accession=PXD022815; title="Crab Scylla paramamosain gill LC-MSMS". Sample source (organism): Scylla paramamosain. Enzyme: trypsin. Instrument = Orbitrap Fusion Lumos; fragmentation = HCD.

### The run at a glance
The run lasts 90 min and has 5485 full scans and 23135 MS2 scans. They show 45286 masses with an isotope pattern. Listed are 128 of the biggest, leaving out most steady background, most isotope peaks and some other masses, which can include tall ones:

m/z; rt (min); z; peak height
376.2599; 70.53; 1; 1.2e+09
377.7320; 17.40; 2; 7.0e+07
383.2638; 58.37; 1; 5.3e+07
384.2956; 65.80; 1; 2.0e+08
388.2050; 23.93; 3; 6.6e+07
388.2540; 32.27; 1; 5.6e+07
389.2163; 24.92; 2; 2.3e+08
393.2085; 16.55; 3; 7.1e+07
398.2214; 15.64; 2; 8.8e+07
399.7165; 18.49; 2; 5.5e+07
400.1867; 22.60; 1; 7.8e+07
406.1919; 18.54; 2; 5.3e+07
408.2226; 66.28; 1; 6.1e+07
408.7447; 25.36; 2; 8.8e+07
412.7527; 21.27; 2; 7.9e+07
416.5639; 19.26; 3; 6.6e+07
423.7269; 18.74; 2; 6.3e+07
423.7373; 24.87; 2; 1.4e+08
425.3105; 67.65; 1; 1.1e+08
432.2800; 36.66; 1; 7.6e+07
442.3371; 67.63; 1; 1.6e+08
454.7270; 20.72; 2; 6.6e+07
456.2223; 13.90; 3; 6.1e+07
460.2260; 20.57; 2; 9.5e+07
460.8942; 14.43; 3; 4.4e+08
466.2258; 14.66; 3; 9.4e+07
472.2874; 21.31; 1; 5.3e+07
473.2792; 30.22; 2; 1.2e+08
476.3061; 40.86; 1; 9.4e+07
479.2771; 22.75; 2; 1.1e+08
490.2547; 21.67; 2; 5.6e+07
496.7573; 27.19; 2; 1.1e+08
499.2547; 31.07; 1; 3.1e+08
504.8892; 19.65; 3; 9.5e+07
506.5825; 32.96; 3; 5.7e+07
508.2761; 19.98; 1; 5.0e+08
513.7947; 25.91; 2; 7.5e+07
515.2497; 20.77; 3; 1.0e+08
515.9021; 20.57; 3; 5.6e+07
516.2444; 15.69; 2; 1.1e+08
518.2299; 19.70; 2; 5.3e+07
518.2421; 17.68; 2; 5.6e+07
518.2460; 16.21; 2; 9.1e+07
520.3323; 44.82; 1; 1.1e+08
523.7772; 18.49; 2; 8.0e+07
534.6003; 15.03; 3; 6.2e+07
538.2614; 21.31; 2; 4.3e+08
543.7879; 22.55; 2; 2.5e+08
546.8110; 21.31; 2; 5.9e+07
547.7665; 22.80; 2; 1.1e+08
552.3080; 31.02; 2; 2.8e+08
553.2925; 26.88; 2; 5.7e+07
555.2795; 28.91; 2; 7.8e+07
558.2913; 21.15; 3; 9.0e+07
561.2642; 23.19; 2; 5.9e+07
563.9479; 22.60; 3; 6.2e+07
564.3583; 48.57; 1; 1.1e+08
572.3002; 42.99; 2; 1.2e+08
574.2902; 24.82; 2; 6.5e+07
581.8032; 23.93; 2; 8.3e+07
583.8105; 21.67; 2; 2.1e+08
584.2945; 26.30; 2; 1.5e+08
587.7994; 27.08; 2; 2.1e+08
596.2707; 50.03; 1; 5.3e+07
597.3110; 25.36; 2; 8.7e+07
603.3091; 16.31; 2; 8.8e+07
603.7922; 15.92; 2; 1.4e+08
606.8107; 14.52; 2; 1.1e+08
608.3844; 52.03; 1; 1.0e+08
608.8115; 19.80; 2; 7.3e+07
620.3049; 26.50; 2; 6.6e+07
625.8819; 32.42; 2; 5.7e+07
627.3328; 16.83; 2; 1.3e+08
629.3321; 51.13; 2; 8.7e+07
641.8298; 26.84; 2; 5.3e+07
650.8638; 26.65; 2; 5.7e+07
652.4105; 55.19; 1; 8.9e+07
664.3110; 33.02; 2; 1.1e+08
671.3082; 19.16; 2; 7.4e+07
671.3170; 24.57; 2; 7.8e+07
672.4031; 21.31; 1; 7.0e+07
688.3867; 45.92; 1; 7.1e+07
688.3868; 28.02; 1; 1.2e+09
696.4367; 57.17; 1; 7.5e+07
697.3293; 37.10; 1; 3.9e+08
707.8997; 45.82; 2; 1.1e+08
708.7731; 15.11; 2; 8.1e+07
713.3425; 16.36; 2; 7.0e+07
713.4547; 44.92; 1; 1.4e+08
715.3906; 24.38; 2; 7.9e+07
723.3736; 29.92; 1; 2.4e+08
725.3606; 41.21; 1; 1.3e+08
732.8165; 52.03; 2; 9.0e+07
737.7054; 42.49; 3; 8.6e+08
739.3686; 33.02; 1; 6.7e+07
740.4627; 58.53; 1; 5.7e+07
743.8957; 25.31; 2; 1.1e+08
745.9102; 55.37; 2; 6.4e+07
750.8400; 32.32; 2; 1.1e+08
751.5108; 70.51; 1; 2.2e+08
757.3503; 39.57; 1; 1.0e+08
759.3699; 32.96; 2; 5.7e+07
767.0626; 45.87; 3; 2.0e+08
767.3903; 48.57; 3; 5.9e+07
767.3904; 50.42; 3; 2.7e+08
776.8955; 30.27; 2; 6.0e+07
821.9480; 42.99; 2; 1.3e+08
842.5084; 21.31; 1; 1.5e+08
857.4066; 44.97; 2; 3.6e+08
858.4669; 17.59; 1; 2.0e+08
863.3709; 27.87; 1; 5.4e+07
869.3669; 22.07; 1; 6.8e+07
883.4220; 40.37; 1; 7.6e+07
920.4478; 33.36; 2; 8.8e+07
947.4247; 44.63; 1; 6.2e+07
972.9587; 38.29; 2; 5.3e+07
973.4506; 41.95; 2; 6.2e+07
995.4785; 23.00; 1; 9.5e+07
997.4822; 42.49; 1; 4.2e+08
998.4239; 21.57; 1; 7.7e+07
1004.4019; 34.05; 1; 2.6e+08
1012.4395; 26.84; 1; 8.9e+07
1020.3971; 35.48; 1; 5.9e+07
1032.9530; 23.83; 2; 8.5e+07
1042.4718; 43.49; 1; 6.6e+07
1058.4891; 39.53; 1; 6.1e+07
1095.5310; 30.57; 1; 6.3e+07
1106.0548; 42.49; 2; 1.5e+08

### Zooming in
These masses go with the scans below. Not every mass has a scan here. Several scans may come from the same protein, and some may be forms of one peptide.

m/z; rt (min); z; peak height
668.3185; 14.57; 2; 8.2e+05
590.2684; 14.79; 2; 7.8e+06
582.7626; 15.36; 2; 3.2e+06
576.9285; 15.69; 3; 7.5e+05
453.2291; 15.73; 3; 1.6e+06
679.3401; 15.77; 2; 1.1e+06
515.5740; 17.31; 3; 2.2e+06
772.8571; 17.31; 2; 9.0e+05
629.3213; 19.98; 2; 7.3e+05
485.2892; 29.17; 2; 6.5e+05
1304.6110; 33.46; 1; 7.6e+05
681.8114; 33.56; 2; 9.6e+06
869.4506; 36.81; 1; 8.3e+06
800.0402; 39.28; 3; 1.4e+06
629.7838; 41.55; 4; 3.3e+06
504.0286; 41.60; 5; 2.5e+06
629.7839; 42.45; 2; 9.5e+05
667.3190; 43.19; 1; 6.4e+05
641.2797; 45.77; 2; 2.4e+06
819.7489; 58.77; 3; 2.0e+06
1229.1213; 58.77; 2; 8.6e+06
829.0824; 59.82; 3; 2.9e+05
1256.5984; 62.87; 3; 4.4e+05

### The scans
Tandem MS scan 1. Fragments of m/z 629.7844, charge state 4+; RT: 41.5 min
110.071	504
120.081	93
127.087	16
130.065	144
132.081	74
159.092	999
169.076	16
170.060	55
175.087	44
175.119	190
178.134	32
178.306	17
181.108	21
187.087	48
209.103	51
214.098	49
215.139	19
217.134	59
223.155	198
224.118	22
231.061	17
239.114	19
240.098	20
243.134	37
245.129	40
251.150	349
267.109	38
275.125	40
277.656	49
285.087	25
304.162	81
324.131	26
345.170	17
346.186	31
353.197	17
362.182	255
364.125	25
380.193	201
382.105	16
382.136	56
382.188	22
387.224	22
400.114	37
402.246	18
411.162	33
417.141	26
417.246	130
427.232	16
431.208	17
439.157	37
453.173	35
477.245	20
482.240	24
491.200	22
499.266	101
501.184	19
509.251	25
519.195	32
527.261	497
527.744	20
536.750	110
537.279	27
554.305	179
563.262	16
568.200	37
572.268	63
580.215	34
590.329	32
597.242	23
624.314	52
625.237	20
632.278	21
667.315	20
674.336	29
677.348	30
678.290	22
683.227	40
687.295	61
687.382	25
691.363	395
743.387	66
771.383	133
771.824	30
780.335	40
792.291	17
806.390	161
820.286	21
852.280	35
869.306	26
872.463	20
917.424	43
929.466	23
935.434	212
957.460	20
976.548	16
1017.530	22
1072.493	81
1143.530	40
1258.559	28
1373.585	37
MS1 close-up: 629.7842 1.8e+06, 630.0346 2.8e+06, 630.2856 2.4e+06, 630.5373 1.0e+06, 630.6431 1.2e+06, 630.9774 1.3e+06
Ion assignments: 175.119 y1, 304.162 y2, 417.246 y3, 554.305 y4, 277.656 y4^2, 691.363 y5, 346.186 y5^2, 806.390 y6, 935.434 y7, 1072.493 y8, 536.750 y8^2, 780.335 y12^2, 251.150 b2, 380.193 b3, 527.261 b4, 624.314 b5, 771.383 b6, 957.460 b7, 1258.559 b9, 1373.585 b10, 687.295 b10^2, 537.279 y4-17, 674.336 y5-17, 917.424 y7-18, 527.744 y8-18^2, 771.824 y12-17^2, 362.182 b3-18, 509.251 b4-18, 678.290 b10-18^2, 223.155 a2, 499.266 a4, 743.387 a6, 929.466 a7, 181.108 int(AH-28), 209.103 int(AH), 215.139 int(LE-28), 217.134 int(FP-28), 231.061 int(DD), 239.114 int(HE-28), 243.134 int(LE), 245.129 int(FP), 267.109 int(HE), 275.125 int(HH), 324.131 int(DAH), 364.125 int(HED-18), 382.136 int(HED), 417.141 int(WDD), 431.208 int(PFW), 439.157 int(DDAH), 453.173 int(DAHE), 519.195 int(HEDH), 110.071 immonium H, 120.081 immonium F, 159.092 immonium W
ID: HLEFPFWWDDAHEDHHIER, probability 99%
Source protein: Tyrosinase copper-binding domain-containing protein (O3P69_015363, A0AAW0T582)

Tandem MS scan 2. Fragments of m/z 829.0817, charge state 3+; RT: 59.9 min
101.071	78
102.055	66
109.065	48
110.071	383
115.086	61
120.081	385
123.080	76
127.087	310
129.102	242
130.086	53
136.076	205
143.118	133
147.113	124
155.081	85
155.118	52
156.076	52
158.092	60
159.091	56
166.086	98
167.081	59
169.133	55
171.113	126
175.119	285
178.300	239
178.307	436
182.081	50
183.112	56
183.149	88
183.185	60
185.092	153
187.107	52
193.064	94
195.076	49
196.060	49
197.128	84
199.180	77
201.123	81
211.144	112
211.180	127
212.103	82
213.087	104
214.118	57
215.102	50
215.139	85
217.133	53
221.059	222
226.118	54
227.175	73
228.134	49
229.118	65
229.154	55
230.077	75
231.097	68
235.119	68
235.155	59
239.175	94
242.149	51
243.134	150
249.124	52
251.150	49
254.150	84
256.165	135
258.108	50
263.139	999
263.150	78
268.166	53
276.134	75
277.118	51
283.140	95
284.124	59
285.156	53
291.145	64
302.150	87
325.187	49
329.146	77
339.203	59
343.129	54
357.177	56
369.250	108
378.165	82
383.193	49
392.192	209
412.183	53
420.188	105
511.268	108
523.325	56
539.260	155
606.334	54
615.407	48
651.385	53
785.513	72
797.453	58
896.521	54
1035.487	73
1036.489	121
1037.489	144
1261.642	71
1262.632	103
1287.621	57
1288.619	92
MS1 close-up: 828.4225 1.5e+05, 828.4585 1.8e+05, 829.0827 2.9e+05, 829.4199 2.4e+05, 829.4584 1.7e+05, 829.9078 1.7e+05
Ion assignments: none made
ID: unknown

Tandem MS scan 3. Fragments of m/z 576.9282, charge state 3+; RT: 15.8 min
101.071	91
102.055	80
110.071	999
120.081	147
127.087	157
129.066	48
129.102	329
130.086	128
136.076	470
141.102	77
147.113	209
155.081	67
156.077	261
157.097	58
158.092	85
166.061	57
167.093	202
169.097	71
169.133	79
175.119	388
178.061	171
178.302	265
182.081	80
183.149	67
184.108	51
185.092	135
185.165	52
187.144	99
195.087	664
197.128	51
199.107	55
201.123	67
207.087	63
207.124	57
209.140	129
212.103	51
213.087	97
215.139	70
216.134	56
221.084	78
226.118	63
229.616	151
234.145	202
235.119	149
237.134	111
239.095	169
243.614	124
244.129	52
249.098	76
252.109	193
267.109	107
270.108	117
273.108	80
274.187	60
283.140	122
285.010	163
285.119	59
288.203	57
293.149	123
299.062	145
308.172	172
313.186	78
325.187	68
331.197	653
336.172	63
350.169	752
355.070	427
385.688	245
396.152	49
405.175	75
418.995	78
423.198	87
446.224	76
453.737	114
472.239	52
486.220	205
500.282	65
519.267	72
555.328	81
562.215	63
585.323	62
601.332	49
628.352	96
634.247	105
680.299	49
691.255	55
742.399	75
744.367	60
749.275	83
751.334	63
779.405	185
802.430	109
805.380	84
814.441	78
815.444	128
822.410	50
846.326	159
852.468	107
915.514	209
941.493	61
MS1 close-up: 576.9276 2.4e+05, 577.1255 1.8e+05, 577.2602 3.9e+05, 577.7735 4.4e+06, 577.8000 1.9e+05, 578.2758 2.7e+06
Ion assignments: 156.077 y1, 285.119 y2, 634.247 y5, 749.275 y6, 846.326 y7, 252.109 b2, 486.220 b4, 243.614 b4^2, 293.149 b5^2, 350.169 b6^2, 385.688 b7^2, 267.109 y2-18, 396.152 y3-18, 270.108 int(PDG), 519.267 int(PHVNA), 562.215 int(PDGYE), 691.255 int(PDGYEE), 102.055 immonium E, 110.071 immonium H, 136.076 immonium Y
ID: HNPHVNALPDGYEEH, probability 99%
Source protein: Cytochrome c oxidase subunit (O3P69_009251, A0AAW0T9K8)

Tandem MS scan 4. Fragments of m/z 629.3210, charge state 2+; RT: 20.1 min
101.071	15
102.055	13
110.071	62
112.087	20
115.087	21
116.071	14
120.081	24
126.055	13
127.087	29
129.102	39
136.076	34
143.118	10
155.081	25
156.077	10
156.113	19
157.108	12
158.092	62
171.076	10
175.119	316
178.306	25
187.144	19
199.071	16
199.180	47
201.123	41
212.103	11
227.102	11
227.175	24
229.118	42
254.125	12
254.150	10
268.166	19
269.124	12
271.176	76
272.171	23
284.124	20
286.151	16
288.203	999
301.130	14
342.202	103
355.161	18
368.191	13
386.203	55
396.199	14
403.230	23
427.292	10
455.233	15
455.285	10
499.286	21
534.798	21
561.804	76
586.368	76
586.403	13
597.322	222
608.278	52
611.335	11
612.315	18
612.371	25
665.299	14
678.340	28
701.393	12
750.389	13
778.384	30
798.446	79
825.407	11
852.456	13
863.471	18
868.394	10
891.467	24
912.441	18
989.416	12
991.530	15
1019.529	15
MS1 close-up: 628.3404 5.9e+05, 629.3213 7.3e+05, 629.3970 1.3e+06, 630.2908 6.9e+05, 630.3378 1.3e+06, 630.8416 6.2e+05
Ion assignments: 175.119 y1, 586.368 y5, 701.393 y6, 798.446 y7, 534.798 y9^2, 157.108 y1-18, 158.092 y1-17, 286.151 y2-17, 396.199 b3-64, 608.278 b5-64, 665.299 b6-64, 778.384 b7-64, 891.467 b8-64, 1019.529 b9-64, 597.322 prec-64^2, 101.071 immonium Q, 112.087 immonium R-17
ID: [+42.0106]-M[+15.9949]NRPDGLIQR, probability 99%
Source protein: Golgi phosphoprotein 3 (O3P69_006729, A0AAW0U233)

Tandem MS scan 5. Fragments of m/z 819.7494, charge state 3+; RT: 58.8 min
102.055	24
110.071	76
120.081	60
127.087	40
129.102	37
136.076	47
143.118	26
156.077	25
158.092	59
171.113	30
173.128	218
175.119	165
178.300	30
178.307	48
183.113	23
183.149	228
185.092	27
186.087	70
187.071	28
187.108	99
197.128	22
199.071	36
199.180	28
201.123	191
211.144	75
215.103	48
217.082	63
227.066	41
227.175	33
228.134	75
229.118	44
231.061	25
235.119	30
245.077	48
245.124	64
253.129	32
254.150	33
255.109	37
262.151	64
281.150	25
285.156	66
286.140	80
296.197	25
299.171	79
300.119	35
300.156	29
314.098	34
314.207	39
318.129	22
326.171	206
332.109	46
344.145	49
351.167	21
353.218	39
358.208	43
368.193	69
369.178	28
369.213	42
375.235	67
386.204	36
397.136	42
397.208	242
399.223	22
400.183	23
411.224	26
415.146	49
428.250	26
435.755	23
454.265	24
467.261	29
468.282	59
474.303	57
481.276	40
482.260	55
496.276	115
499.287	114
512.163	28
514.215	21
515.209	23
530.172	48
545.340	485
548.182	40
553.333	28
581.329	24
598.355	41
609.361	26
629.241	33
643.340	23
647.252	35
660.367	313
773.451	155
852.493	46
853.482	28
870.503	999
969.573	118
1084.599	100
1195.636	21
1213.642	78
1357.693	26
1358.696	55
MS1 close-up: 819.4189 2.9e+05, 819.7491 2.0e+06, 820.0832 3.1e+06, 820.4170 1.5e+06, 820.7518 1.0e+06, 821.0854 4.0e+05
Ion assignments: 175.119 y1, 262.151 y2, 375.235 y3, 474.303 y4, 545.340 y5, 660.367 y6, 773.451 y7, 870.503 y8, 435.755 y8^2, 969.573 y9, 1084.599 y10, 1213.642 y11, 201.123 b2, 314.207 b3, 428.250 b4, 499.287 b5, 598.355 b6, 158.092 y1-17, 245.124 y2-17, 358.208 y3-17, 643.340 y6-17, 852.493 y8-18, 853.482 y8-17, 1195.636 y11-18, 183.113 b2-18, 296.197 b3-18, 411.224 b4-17, 481.276 b5-18, 482.260 b5-17, 581.329 b6-17, 173.128 a2, 143.118 int(AV-28), 171.113 int(AV), 183.149 int(PI-28), 186.087 int(NA), 187.071 int(DA), 187.108 int(VD-28), 197.128 int(VP), 199.071 int(DT-18), 199.180 int(LI-28), 211.144 int(PI), 215.103 int(VD), 217.082 int(DT), 227.066 int(ED-18), 227.175 int(LI), 228.134 int(IN), 229.118 int(VE), 231.061 int(DD), 245.077 int(ED), 285.156 int(NAV), 286.140 int(AVD), 299.171 int(INA), 300.119 int(DTT-18), 300.156 int(IDA), 314.098 int(DDT-18), 318.129 int(DTT), 326.171 int(PID), 332.109 int(DDT), 344.145 int(DVE), 397.208 int(PIDA), 399.223 int(IDAV), 400.183 int(NAVD), 496.276 int(PIDAV), 609.361 int(PIDAVI), 102.055 immonium E
ID: SLINAVDDTTDVEDVPIDAVISR, probability 99%
Source protein: Tyrosinase copper-binding domain-containing protein (O3P69_015363, A0AAW0T582)

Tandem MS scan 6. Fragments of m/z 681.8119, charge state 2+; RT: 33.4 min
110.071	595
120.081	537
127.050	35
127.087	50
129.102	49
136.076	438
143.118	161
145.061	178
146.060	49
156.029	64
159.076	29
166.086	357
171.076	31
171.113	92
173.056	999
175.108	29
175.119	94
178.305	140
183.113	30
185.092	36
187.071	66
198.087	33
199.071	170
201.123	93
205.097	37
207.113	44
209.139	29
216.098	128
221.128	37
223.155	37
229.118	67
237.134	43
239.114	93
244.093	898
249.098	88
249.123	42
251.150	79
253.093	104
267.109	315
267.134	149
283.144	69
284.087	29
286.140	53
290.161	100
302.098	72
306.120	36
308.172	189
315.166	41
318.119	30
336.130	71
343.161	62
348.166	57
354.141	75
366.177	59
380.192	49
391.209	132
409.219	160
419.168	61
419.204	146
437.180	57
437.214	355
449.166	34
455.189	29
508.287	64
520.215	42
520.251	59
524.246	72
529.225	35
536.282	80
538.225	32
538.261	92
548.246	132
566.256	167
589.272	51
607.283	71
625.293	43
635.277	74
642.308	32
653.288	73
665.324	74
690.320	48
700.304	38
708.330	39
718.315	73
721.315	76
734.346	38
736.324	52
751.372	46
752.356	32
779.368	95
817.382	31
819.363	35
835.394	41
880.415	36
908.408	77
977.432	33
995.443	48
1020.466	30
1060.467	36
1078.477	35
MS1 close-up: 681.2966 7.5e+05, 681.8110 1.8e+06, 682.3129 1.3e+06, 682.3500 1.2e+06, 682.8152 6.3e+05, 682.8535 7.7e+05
Ion assignments: 166.086 y1, 267.134 y2, 721.315 y6, 1020.466 y9, 173.056 b2, 244.093 b3, 343.161 b4, 529.225 b6, 642.308 b7, 779.368 b8, 908.408 b9, 995.443 b10, 249.123 y2-18, 977.432 b10-18, 1078.477 b11-18, 145.061 a2, 216.098 a3, 315.166 a4, 751.372 a8, 880.415 a9, 143.118 int(AV-28), 159.076 int(EG-28), 171.113 int(AV), 187.071 int(EG), 201.123 int(VE-28), 223.155 int(LH-28), 229.118 int(VE), 239.114 int(HE-28), 249.098 int(HE-18), 251.150 int(LH), 267.109 int(HE), 286.140 int(VEG), 308.172 int(GLH), 336.130 int(HES-18), 354.141 int(HES), 380.192 int(LHE), 437.214 int(EGLH), 455.189 int(HEST), 110.071 immonium H, 120.081 immonium F
ID: DGAVEGLHESTTF, probability 99%
Source protein: Tyrosinase copper-binding domain-containing protein (O3P69_015363, A0AAW0T582)

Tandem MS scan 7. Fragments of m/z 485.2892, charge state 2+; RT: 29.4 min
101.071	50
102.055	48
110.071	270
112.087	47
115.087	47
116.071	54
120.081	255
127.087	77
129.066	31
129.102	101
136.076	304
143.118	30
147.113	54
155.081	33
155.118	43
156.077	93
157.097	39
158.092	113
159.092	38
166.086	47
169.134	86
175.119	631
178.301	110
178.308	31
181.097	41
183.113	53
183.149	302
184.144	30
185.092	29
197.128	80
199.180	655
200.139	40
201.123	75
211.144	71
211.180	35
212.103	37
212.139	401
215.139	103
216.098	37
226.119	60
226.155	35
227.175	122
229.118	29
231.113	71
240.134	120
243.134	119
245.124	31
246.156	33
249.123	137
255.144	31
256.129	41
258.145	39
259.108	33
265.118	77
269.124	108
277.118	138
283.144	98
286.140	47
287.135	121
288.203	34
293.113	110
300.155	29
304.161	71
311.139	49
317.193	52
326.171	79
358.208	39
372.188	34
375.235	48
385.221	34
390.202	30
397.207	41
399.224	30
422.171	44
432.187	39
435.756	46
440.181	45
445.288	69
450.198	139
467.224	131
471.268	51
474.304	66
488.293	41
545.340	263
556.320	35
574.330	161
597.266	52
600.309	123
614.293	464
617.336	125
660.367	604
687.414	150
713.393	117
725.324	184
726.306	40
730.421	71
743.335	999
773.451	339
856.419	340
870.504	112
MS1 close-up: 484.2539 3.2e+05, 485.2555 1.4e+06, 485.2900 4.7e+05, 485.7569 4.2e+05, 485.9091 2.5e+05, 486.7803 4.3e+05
Compared with scan 5, the neutral mass is about 1487.66 Da lighter. Recurring here: that scan's y1, y3, y4, y5, y6, y7, y8 and y8^2.
Ion assignments: 175.119 y1, 375.235 y3, 474.304 y4, 545.340 y5, 660.367 y6, 773.451 y7, 870.504 y8, 435.756 y8^2, 197.128 b2, 158.092 y1-17, 245.124 y2-17, 358.208 y3-17, 169.134 a2, 286.140 int(DAV), 300.155 int(IDA), 326.171 int(PID), 397.207 int(PIDA), 399.224 int(IDAV), 112.087 immonium R-17
ID: VPIDAVISR, probability 99%
Source protein: Tyrosinase copper-binding domain-containing protein (O3P69_015363, A0AAW0T582)

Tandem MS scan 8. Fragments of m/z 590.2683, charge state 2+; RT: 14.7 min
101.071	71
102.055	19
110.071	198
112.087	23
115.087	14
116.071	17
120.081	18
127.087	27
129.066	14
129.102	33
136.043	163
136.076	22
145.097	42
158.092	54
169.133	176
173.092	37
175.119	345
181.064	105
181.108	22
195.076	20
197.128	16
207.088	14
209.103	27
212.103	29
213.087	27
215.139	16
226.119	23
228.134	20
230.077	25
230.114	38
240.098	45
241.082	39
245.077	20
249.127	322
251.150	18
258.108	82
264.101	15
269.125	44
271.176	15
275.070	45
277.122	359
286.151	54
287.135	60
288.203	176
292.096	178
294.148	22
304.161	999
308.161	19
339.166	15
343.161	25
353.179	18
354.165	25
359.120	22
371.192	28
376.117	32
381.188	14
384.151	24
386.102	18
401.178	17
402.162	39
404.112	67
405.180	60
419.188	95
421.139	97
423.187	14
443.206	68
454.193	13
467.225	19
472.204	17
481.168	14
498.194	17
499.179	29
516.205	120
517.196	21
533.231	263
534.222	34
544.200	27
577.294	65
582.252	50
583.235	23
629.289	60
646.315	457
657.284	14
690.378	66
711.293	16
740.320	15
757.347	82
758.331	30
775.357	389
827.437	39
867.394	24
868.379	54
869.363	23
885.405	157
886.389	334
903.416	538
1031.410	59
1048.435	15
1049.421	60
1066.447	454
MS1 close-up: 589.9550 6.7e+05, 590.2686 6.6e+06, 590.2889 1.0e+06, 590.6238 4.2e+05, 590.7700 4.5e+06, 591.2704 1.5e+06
Ion assignments: 175.119 y1, 304.161 y2, 419.188 y3, 533.231 y4, 646.315 y5, 775.357 y6, 903.416 y7, 1066.447 y8, 277.122 b2, 405.180 b3, 534.222 b4, 158.092 y1-17, 286.151 y2-18, 287.135 y2-17, 401.178 y3-18, 402.162 y3-17, 757.347 y6-18, 758.331 y6-17, 885.405 y7-18, 886.389 y7-17, 443.206 y7-18^2, 1048.435 y8-18, 1049.421 y8-17, 517.196 b4-17, 249.127 a2, 228.134 int(LN), 230.077 int(ND), 230.114 int(QE-28), 240.098 int(QE-18), 245.077 int(DE), 258.108 int(QE), 264.101 int(M[+31.9898]Q-28), 292.096 int(M[+31.9898]Q), 343.161 int(LND), 353.179 int(QEL-18), 359.120 int(NDE), 371.192 int(QEL), 421.139 int(M[+31.9898]QE), 472.204 int(ELND), 101.071 immonium Q, 102.055 immonium E, 112.087 immonium R-17
ID: LM[+31.9898]QELNDER, probability 90%
Source protein: Tyrosinase copper-binding domain-containing protein (O3P69_015363, A0AAW0T582)

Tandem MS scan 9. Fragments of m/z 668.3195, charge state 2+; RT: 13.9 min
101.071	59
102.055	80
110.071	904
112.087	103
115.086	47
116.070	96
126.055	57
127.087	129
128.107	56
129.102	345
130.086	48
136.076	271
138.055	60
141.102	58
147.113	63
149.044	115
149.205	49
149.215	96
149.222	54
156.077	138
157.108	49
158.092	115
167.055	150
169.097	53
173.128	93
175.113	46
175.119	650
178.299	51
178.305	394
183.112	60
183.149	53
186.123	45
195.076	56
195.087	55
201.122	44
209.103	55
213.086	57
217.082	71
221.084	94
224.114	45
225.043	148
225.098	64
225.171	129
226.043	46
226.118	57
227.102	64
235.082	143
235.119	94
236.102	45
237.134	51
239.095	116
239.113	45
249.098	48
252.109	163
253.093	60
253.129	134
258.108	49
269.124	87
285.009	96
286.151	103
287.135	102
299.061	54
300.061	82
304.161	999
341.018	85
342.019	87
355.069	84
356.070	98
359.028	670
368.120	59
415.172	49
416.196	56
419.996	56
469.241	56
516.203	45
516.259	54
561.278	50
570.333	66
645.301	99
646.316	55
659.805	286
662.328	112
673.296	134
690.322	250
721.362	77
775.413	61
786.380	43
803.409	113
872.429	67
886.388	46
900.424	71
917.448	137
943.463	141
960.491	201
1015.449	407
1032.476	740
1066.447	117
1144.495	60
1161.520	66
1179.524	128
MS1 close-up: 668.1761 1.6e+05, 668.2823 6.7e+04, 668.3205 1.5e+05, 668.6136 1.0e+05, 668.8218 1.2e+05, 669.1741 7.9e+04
Relative to scan 8, the neutral mass is about 156.10 Da heavier. Recurring here: that scan's y1, y2, y5 and y8. Shifted by that mass: scan 8's b3 to 561.278 (b4 here), b4 to 690.322 (b5 here).
Ion assignments: 175.119 y1, 304.161 y2, 646.316 y5, 1066.447 y8, 1179.524 y9, 561.278 b4, 690.322 b5, 803.409 b6, 917.448 b7, 1032.476 b8, 1161.520 b9, 157.108 y1-18, 158.092 y1-17, 286.151 y2-18, 287.135 y2-17, 516.203 y4-17, 886.388 y7-17, 416.196 b3-17, 673.296 b5-17, 786.380 b6-17, 900.424 b7-17, 1015.449 b8-17, 1144.495 b9-17, 662.328 a5, 775.413 a6, 659.805 prec-17^2, 101.071 immonium Q, 102.055 immonium E, 112.087 immonium R-17
ID: RLM[+31.9898]QELNDER, probability 90%
Source protein: Tyrosinase copper-binding domain-containing protein (O3P69_015363, A0AAW0T582)

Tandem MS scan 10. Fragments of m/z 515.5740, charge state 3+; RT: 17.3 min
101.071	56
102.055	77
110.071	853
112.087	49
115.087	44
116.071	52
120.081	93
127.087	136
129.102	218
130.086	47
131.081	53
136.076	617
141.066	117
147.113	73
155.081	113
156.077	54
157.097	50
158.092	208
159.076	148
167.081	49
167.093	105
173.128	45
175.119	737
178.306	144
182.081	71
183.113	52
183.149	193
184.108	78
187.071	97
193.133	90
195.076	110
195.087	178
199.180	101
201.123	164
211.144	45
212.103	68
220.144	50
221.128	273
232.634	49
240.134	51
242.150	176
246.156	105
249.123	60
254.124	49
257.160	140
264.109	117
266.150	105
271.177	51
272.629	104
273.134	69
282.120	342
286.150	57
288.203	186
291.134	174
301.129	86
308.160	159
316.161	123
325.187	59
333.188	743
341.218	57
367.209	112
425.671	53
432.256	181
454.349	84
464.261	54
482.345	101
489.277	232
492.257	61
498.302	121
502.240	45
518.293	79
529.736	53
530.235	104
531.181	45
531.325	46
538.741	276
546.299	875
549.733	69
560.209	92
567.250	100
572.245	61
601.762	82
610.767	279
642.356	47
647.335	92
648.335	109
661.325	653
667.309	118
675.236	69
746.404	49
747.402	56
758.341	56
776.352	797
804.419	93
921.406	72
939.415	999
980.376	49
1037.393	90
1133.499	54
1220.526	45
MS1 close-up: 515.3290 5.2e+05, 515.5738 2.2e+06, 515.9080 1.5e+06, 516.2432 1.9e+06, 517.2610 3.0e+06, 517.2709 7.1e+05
Ion assignments: 175.119 y1, 246.156 y2, 333.188 y3, 432.256 y4, 489.277 y5, 546.299 y6, 661.325 y7, 776.352 y8, 939.415 y9, 538.741 y10^2, 1133.499 y11, 567.250 y11^2, 1220.526 y12, 610.767 y12^2, 667.309 y13^2, 212.103 b2, 325.187 b3, 158.092 y1-17, 316.161 y3-17, 758.341 y8-18, 921.406 y9-18, 529.736 y10-18^2, 601.762 y12-18^2, 195.076 b2-17, 308.160 b3-17, 184.108 a2, 129.102 int(GV-28), 131.081 int(SA-28), 141.066 int(SA-18), 157.097 int(GV), 159.076 int(SA), 167.093 int(GH-28), 173.128 int(LS-28), 183.113 int(LS-18), 183.149 int(PL-28), 195.087 int(GH), 201.123 int(LS), 211.144 int(PL), 264.109 int(SGH-18), 273.134 int(HY-28), 282.120 int(SGH), 301.129 int(HY), 492.257 int(PLSGH), 531.181 int(HYDD), 110.071 immonium H, 112.087 immonium R-17, 136.076 immonium Y
ID: NPLSGHYDDGGVSAR, probability 99%
Source protein: Tyrosinase copper-binding domain-containing protein (O3P69_015363, A0AAW0T582)

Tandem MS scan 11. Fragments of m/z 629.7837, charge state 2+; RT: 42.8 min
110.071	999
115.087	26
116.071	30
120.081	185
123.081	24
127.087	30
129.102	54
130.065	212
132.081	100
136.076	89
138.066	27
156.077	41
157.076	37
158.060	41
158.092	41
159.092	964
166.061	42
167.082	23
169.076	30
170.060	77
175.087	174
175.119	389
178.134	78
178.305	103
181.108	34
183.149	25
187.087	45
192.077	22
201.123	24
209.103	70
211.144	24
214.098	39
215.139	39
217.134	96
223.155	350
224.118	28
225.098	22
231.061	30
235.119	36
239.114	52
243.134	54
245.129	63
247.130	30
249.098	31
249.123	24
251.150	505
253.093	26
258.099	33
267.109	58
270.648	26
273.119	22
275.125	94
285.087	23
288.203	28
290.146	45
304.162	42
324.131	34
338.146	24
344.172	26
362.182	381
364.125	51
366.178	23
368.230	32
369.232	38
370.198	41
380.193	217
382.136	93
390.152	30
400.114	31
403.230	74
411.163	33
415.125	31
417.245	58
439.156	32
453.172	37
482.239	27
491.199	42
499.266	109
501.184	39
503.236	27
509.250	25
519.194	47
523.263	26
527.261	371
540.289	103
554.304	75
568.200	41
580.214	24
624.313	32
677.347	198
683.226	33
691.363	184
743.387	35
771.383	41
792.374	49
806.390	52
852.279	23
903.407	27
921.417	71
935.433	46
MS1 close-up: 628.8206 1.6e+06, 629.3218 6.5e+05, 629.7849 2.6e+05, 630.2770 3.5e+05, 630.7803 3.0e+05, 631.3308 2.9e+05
Against scan 1, this peptide measures about 1257.56 Da lighter. Shared peaks include scan 1's y1, y2, y3, y4, y5, y6 and y7.
Ion assignments: 175.119 y1, 304.162 y2, 417.245 y3, 554.304 y4, 691.363 y5, 806.390 y6, 935.433 y7, 324.131 b3, 453.172 b4, 568.200 b5, 158.092 y1-17, 338.146 int(AHE), 362.182 int(HIE-18), 364.125 int(HED-18), 380.193 int(HIE), 382.136 int(HED), 390.152 int(DHH), 503.236 int(DHHI), 519.194 int(HEDH), 110.071 immonium H
ID: DAHEDHHIER, probability 80%; anything else, probability 20%
Source protein: Tyrosinase copper-binding domain-containing protein (O3P69_015363, A0AAW0T582), if the peptide is right

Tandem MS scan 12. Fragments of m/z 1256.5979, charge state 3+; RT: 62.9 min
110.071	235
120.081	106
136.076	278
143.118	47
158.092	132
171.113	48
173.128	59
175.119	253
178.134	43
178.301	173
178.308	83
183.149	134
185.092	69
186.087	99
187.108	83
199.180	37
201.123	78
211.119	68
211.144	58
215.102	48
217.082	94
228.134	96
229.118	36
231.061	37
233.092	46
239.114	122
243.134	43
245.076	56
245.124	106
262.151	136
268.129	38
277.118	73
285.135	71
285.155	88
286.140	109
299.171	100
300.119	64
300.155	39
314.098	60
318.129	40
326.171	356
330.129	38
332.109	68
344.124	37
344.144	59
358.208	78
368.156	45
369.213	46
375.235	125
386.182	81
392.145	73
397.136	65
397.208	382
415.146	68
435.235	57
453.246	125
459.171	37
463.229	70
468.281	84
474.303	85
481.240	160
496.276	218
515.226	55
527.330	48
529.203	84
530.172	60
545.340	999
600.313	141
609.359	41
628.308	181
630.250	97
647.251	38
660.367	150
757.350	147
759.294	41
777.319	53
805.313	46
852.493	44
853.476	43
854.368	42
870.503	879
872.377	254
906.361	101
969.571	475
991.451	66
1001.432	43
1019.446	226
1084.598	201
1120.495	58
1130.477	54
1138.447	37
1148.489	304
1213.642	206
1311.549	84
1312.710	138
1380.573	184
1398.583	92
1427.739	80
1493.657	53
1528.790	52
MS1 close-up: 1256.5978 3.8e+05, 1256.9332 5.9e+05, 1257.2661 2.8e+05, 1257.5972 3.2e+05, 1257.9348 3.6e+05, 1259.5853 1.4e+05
Relative to scan 5, the neutral mass is about 1310.55 Da heavier. Shared peaks include scan 5's y3, y4, y5, y6, y8, y9, y10 and y11.
Ion assignments: 175.119 y1, 262.151 y2, 375.235 y3, 474.303 y4, 545.340 y5, 660.367 y6, 870.503 y8, 969.571 y9, 1084.598 y10, 1213.642 y11, 1312.710 y12, 1427.739 y13, 1528.790 y14, 243.134 b2, 481.240 b4, 628.308 b5, 757.350 b6, 872.377 b7, 1019.446 b8, 1148.489 b9, 1311.549 b10, 1398.583 b11, 1120.495 b19^2, 158.092 y1-17, 245.124 y2-17, 358.208 y3-17, 527.330 y5-18, 852.493 y8-18, 853.476 y8-17, 326.171 b3-18, 463.229 b4-18, 854.368 b7-18, 1001.432 b8-18, 1130.477 b9-18, 1380.573 b11-18, 1493.657 b12-18, 453.246 a4, 600.313 a5, 991.451 a8, 143.118 int(AV-28), 171.113 int(AV), 173.128 int(SL-28), 183.149 int(PI-28), 186.087 int(NA), 187.108 int(VD-28), 201.123 int(SL), 211.119 int(TH-28), 211.144 int(PI), 215.102 int(VD), 217.082 int(DT), 228.134 int(IN), 229.118 int(VE), 231.061 int(DD), 239.114 int(TH), 245.076 int(ED), 277.118 int(FE), 285.135 int(HF), 285.155 int(NAV), 286.140 int(AVD), 299.171 int(INA), 300.119 int(DTT-18), 300.155 int(IDA), 314.098 int(DDT-18), 318.129 int(DTT), 330.129 int(VDD), 332.109 int(DDT), 344.144 int(DVE), 368.156 int(ETH), 386.182 int(THF), 392.145 int(FED), 397.208 int(PIDA), 459.171 int(DVED), 496.276 int(PIDAV), 515.226 int(ETHF), 529.203 int(HFED), 609.359 int(PIDAVI), 110.071 immonium H, 120.081 immonium F, 136.076 immonium Y
ID: LETHFEDFEYSLINAVDDTTDVEDVPIDAVISR, probability 99%
Source protein: Tyrosinase copper-binding domain-containing protein (O3P69_015363, A0AAW0T582)

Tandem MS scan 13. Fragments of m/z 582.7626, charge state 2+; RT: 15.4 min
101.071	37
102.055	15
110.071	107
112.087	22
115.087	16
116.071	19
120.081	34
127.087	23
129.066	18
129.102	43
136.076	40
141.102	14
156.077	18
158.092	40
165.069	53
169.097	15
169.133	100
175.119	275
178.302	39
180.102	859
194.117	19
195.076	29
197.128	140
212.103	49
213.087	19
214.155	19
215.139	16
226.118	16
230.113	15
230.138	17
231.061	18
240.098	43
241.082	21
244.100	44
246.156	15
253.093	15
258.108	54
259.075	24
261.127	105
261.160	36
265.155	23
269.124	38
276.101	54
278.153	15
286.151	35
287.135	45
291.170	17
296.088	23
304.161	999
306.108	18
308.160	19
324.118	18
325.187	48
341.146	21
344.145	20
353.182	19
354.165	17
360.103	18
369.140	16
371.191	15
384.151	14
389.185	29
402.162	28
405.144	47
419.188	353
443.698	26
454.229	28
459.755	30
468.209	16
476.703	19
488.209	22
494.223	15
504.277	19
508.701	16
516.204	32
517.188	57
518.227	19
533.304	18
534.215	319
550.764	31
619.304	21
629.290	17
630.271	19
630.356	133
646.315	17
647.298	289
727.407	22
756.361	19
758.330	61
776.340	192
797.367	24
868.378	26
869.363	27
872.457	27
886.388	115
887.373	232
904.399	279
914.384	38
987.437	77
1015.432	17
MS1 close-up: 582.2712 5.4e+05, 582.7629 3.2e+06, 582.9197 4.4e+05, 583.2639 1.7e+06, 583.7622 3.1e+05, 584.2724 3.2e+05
Relative to scan 8, this peptide measures about 15.01 Da lighter. Shared peaks include scan 8's y1, y2 and y3.
Ion assignments: 175.119 y1, 304.161 y2, 419.188 y3, 534.215 y4, 647.298 y5, 776.340 y6, 904.399 y7, 261.127 b2, 389.185 b3, 518.227 b4, 158.092 y1-17, 286.151 y2-18, 287.135 y2-17, 402.162 y3-17, 516.204 y4-18, 517.188 y4-17, 629.290 y5-18, 630.271 y5-17, 758.330 y6-18, 886.388 y7-18, 887.373 y7-17, 443.698 y7-18^2, 987.437 y8-64, 197.128 b2-64, 325.187 b3-64, 454.229 b4-64, 797.367 b7-64, 550.764 prec-64^2, 230.113 int(QE-28), 231.061 int(N[+0.9840]D), 240.098 int(QE-18), 258.108 int(QE), 276.101 int(M[+15.9949]Q), 344.145 int(LN[+0.9840]D), 353.182 int(QEL-18), 360.103 int(N[+0.9840]DE), 371.191 int(QEL), 405.144 int(M[+15.9949]QE), 101.071 immonium Q, 102.055 immonium E, 112.087 immonium R-17
ID: LM[+15.9949]QELN[+0.9840]DER, probability 99%
Source protein: Tyrosinase copper-binding domain-containing protein (O3P69_015363, A0AAW0T582)

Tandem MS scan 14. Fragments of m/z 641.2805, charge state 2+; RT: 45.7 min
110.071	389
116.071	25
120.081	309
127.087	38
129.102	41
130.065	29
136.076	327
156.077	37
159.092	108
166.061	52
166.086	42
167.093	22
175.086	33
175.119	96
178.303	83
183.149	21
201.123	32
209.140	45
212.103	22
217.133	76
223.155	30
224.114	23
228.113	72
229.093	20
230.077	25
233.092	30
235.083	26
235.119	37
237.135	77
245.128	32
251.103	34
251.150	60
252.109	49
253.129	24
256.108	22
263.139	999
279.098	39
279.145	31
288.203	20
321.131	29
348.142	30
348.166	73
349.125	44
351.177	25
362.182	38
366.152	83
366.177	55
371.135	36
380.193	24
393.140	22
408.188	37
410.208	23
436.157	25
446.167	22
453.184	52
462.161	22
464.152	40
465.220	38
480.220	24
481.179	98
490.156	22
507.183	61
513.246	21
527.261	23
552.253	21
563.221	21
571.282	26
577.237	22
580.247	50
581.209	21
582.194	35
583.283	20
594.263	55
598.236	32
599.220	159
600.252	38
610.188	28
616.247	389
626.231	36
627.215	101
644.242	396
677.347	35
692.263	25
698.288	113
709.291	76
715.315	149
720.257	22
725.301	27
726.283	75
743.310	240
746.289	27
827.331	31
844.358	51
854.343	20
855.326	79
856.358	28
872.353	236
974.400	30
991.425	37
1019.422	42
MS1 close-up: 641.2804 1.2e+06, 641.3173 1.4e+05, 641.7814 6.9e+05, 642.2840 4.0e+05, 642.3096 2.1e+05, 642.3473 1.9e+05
Ion assignments: 166.086 y1, 263.139 y2, 410.208 y3, 279.098 b2, 393.140 b3, 507.183 b4, 644.242 b5, 743.310 b6, 872.353 b7, 1019.422 b8, 245.128 y2-18, 490.156 b4-17, 626.231 b5-18, 627.215 b5-17, 725.301 b6-18, 726.283 b6-17, 854.343 b7-18, 855.326 b7-17, 251.103 a2, 616.247 a5, 715.315 a6, 844.358 a7, 991.425 a8, 209.140 int(HV-28), 224.114 int(NH-28), 229.093 int(NN), 230.077 int(DN), 237.135 int(HV), 252.109 int(NH), 348.166 int(HVE-18), 351.177 int(NHV), 366.152 int(NNH), 366.177 int(HVE), 465.220 int(NNHV), 480.220 int(NHVE), 481.179 int(DNNH), 513.246 int(HVEF), 110.071 immonium H, 120.081 immonium F, 136.076 immonium Y
ID: YDNNHVEFPF, probability 99%
Source protein: Tyrosinase copper-binding domain-containing protein (O3P69_015363, A0AAW0T582)

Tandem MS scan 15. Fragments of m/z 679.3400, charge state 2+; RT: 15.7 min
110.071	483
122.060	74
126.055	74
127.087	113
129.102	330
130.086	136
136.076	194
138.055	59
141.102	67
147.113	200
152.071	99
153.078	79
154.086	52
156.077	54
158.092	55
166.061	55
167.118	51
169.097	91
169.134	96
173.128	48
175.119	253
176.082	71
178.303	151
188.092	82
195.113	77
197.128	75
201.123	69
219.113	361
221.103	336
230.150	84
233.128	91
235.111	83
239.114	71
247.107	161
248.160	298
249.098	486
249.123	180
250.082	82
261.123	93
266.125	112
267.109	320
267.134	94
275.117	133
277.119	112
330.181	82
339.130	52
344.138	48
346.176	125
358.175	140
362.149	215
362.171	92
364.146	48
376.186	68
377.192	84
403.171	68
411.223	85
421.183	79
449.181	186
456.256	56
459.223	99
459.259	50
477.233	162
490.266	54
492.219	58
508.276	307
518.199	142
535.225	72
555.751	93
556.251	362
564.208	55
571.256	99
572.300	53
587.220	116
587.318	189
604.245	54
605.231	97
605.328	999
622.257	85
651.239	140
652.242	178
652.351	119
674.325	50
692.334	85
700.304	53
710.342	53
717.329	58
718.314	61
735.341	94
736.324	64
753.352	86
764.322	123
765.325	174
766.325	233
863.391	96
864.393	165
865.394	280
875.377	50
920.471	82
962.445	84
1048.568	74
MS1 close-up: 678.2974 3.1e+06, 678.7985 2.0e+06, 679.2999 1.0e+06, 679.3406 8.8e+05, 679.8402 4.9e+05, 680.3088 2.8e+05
Ion assignments: 147.113 y1, 248.160 y2, 411.223 y3, 508.276 y4, 605.328 y5, 920.471 y8, 267.109 b2, 753.352 b6, 129.102 y1-18, 130.086 y1-17, 230.150 y2-18, 490.266 y4-18, 587.318 y5-18, 249.098 b2-18, 421.183 b3-17, 535.225 b4-18, 622.257 b5-18, 735.341 b6-18, 736.324 b6-17, 239.114 a2, 358.175 int(PPY), 362.171 int(PYT), 459.223 int(PPYT), 110.071 immonium H, 136.076 immonium Y
ID: EHK[+43.0058]DSLPPYTK, probability 90%
Source protein: Tyrosinase copper-binding domain-containing protein (O3P69_015363, A0AAW0T582)

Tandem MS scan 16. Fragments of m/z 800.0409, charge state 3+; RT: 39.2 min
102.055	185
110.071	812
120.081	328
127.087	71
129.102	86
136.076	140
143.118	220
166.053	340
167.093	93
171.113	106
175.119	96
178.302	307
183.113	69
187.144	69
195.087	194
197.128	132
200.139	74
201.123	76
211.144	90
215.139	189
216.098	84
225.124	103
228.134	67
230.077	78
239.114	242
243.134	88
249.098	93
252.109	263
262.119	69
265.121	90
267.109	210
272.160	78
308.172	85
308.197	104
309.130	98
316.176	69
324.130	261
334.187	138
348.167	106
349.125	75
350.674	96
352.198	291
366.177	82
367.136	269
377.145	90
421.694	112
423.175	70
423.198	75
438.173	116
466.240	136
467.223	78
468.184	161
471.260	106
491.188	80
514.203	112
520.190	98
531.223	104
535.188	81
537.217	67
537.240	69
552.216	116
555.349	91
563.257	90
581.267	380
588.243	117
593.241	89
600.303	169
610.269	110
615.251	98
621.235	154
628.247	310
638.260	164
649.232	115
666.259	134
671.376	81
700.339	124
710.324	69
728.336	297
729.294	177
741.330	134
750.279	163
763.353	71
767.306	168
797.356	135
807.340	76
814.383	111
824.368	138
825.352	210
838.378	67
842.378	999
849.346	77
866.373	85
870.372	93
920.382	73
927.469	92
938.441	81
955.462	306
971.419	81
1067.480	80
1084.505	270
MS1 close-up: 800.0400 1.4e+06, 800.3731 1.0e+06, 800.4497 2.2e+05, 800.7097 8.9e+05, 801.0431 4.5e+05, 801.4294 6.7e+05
Ion assignments: 166.053 y1, 265.121 y2, 531.223 y4, 588.243 y5, 215.139 b2, 352.198 b3, 466.240 b4, 581.267 b5, 728.336 b6, 842.378 b7, 421.694 b7^2, 955.462 b8, 1084.505 b9, 201.123 y2-64, 467.223 y4-64, 866.373 y8-64, 197.128 b2-18, 334.187 b3-18, 563.257 b5-18, 710.324 b6-18, 824.368 b7-18, 825.352 b7-17, 938.441 b8-17, 187.144 a2, 700.339 a6, 814.383 a7, 927.469 a8, 272.160 int(GIT), 309.130 int(NGH), 324.130 int(GHE), 348.167 int(HEV-18), 366.177 int(HEV), 367.136 int(HND), 377.145 int(NDF), 423.175 int(NNGH), 423.198 int(GHEV), 438.173 int(NGHE), 468.184 int(THND), 491.188 int(NDFN), 514.203 int(HNDF), 102.055 immonium E, 110.071 immonium H, 120.081 immonium F
ID: LTHNDFNIEIGITNNNGHEVM[+15.9949], probability 99%
Source protein: Tyrosinase copper-binding domain-containing protein (O3P69_015363, A0AAW0T582)

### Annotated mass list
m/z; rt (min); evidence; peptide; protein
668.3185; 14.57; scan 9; RLM[+31.9898]QELNDER; Tyrosinase copper-binding domain-containing protein (A0AAW0T582)
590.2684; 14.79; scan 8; LM[+31.9898]QELNDER; Tyrosinase copper-binding domain-containing protein (A0AAW0T582)
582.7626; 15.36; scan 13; LM[+15.9949]QELN[+0.9840]DER; Tyrosinase copper-binding domain-containing protein (A0AAW0T582)
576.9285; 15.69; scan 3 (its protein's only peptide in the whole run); HNPHVNALPDGYEEH; Cytochrome c oxidase subunit (A0AAW0T9K8) (rests on one peptide)
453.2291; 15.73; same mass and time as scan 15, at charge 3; EHK[+43.0058]DSLPPYTK; Tyrosinase copper-binding domain-containing protein (A0AAW0T582)
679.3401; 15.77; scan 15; EHK[+43.0058]DSLPPYTK; Tyrosinase copper-binding domain-containing protein (A0AAW0T582)
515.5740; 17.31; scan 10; NPLSGHYDDGGVSAR; Tyrosinase copper-binding domain-containing protein (A0AAW0T582)
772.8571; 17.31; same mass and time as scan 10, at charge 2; NPLSGHYDDGGVSAR; Tyrosinase copper-binding domain-containing protein (A0AAW0T582)
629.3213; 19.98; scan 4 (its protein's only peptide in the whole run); [+42.0106]-M[+15.9949]NRPDGLIQR; Golgi phosphoprotein 3 (A0AAW0U233) (rests on one peptide)
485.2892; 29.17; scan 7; VPIDAVISR; Tyrosinase copper-binding domain-containing protein (A0AAW0T582)
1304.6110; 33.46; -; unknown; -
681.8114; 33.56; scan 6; DGAVEGLHESTTF; Tyrosinase copper-binding domain-containing protein (A0AAW0T582)
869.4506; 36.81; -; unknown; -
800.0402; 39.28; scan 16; LTHNDFNIEIGITNNNGHEVM[+15.9949]; Tyrosinase copper-binding domain-containing protein (A0AAW0T582)
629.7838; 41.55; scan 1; HLEFPFWWDDAHEDHHIER; Tyrosinase copper-binding domain-containing protein (A0AAW0T582)
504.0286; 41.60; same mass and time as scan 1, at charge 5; HLEFPFWWDDAHEDHHIER; Tyrosinase copper-binding domain-containing protein (A0AAW0T582)
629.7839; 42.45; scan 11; DAHEDHHIER (uncertain); Tyrosinase copper-binding domain-containing protein (A0AAW0T582), if the peptide is right
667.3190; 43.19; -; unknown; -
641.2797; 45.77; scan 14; YDNNHVEFPF; Tyrosinase copper-binding domain-containing protein (A0AAW0T582)
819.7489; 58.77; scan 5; SLINAVDDTTDVEDVPIDAVISR; Tyrosinase copper-binding domain-containing protein (A0AAW0T582)
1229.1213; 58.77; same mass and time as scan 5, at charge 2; SLINAVDDTTDVEDVPIDAVISR; Tyrosinase copper-binding domain-containing protein (A0AAW0T582)
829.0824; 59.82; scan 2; unknown; -
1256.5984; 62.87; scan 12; LETHFEDFEYSLINAVDDTTDVEDVPIDAVISR; Tyrosinase copper-binding domain-containing protein (A0AAW0T582)

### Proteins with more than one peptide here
- Scans 1, 5, 6, 7, 8, 9, 10, 12, 13, 14, 15 and 16: 11 peptides of Tyrosinase copper-binding domain-containing protein (O3P69_015363, A0AAW0T582). These scans cover residues 62-86, 220-238, 416-426, 445-498, 509-518 and 615-627 of its 676 residues. Scan 11 may belong here too.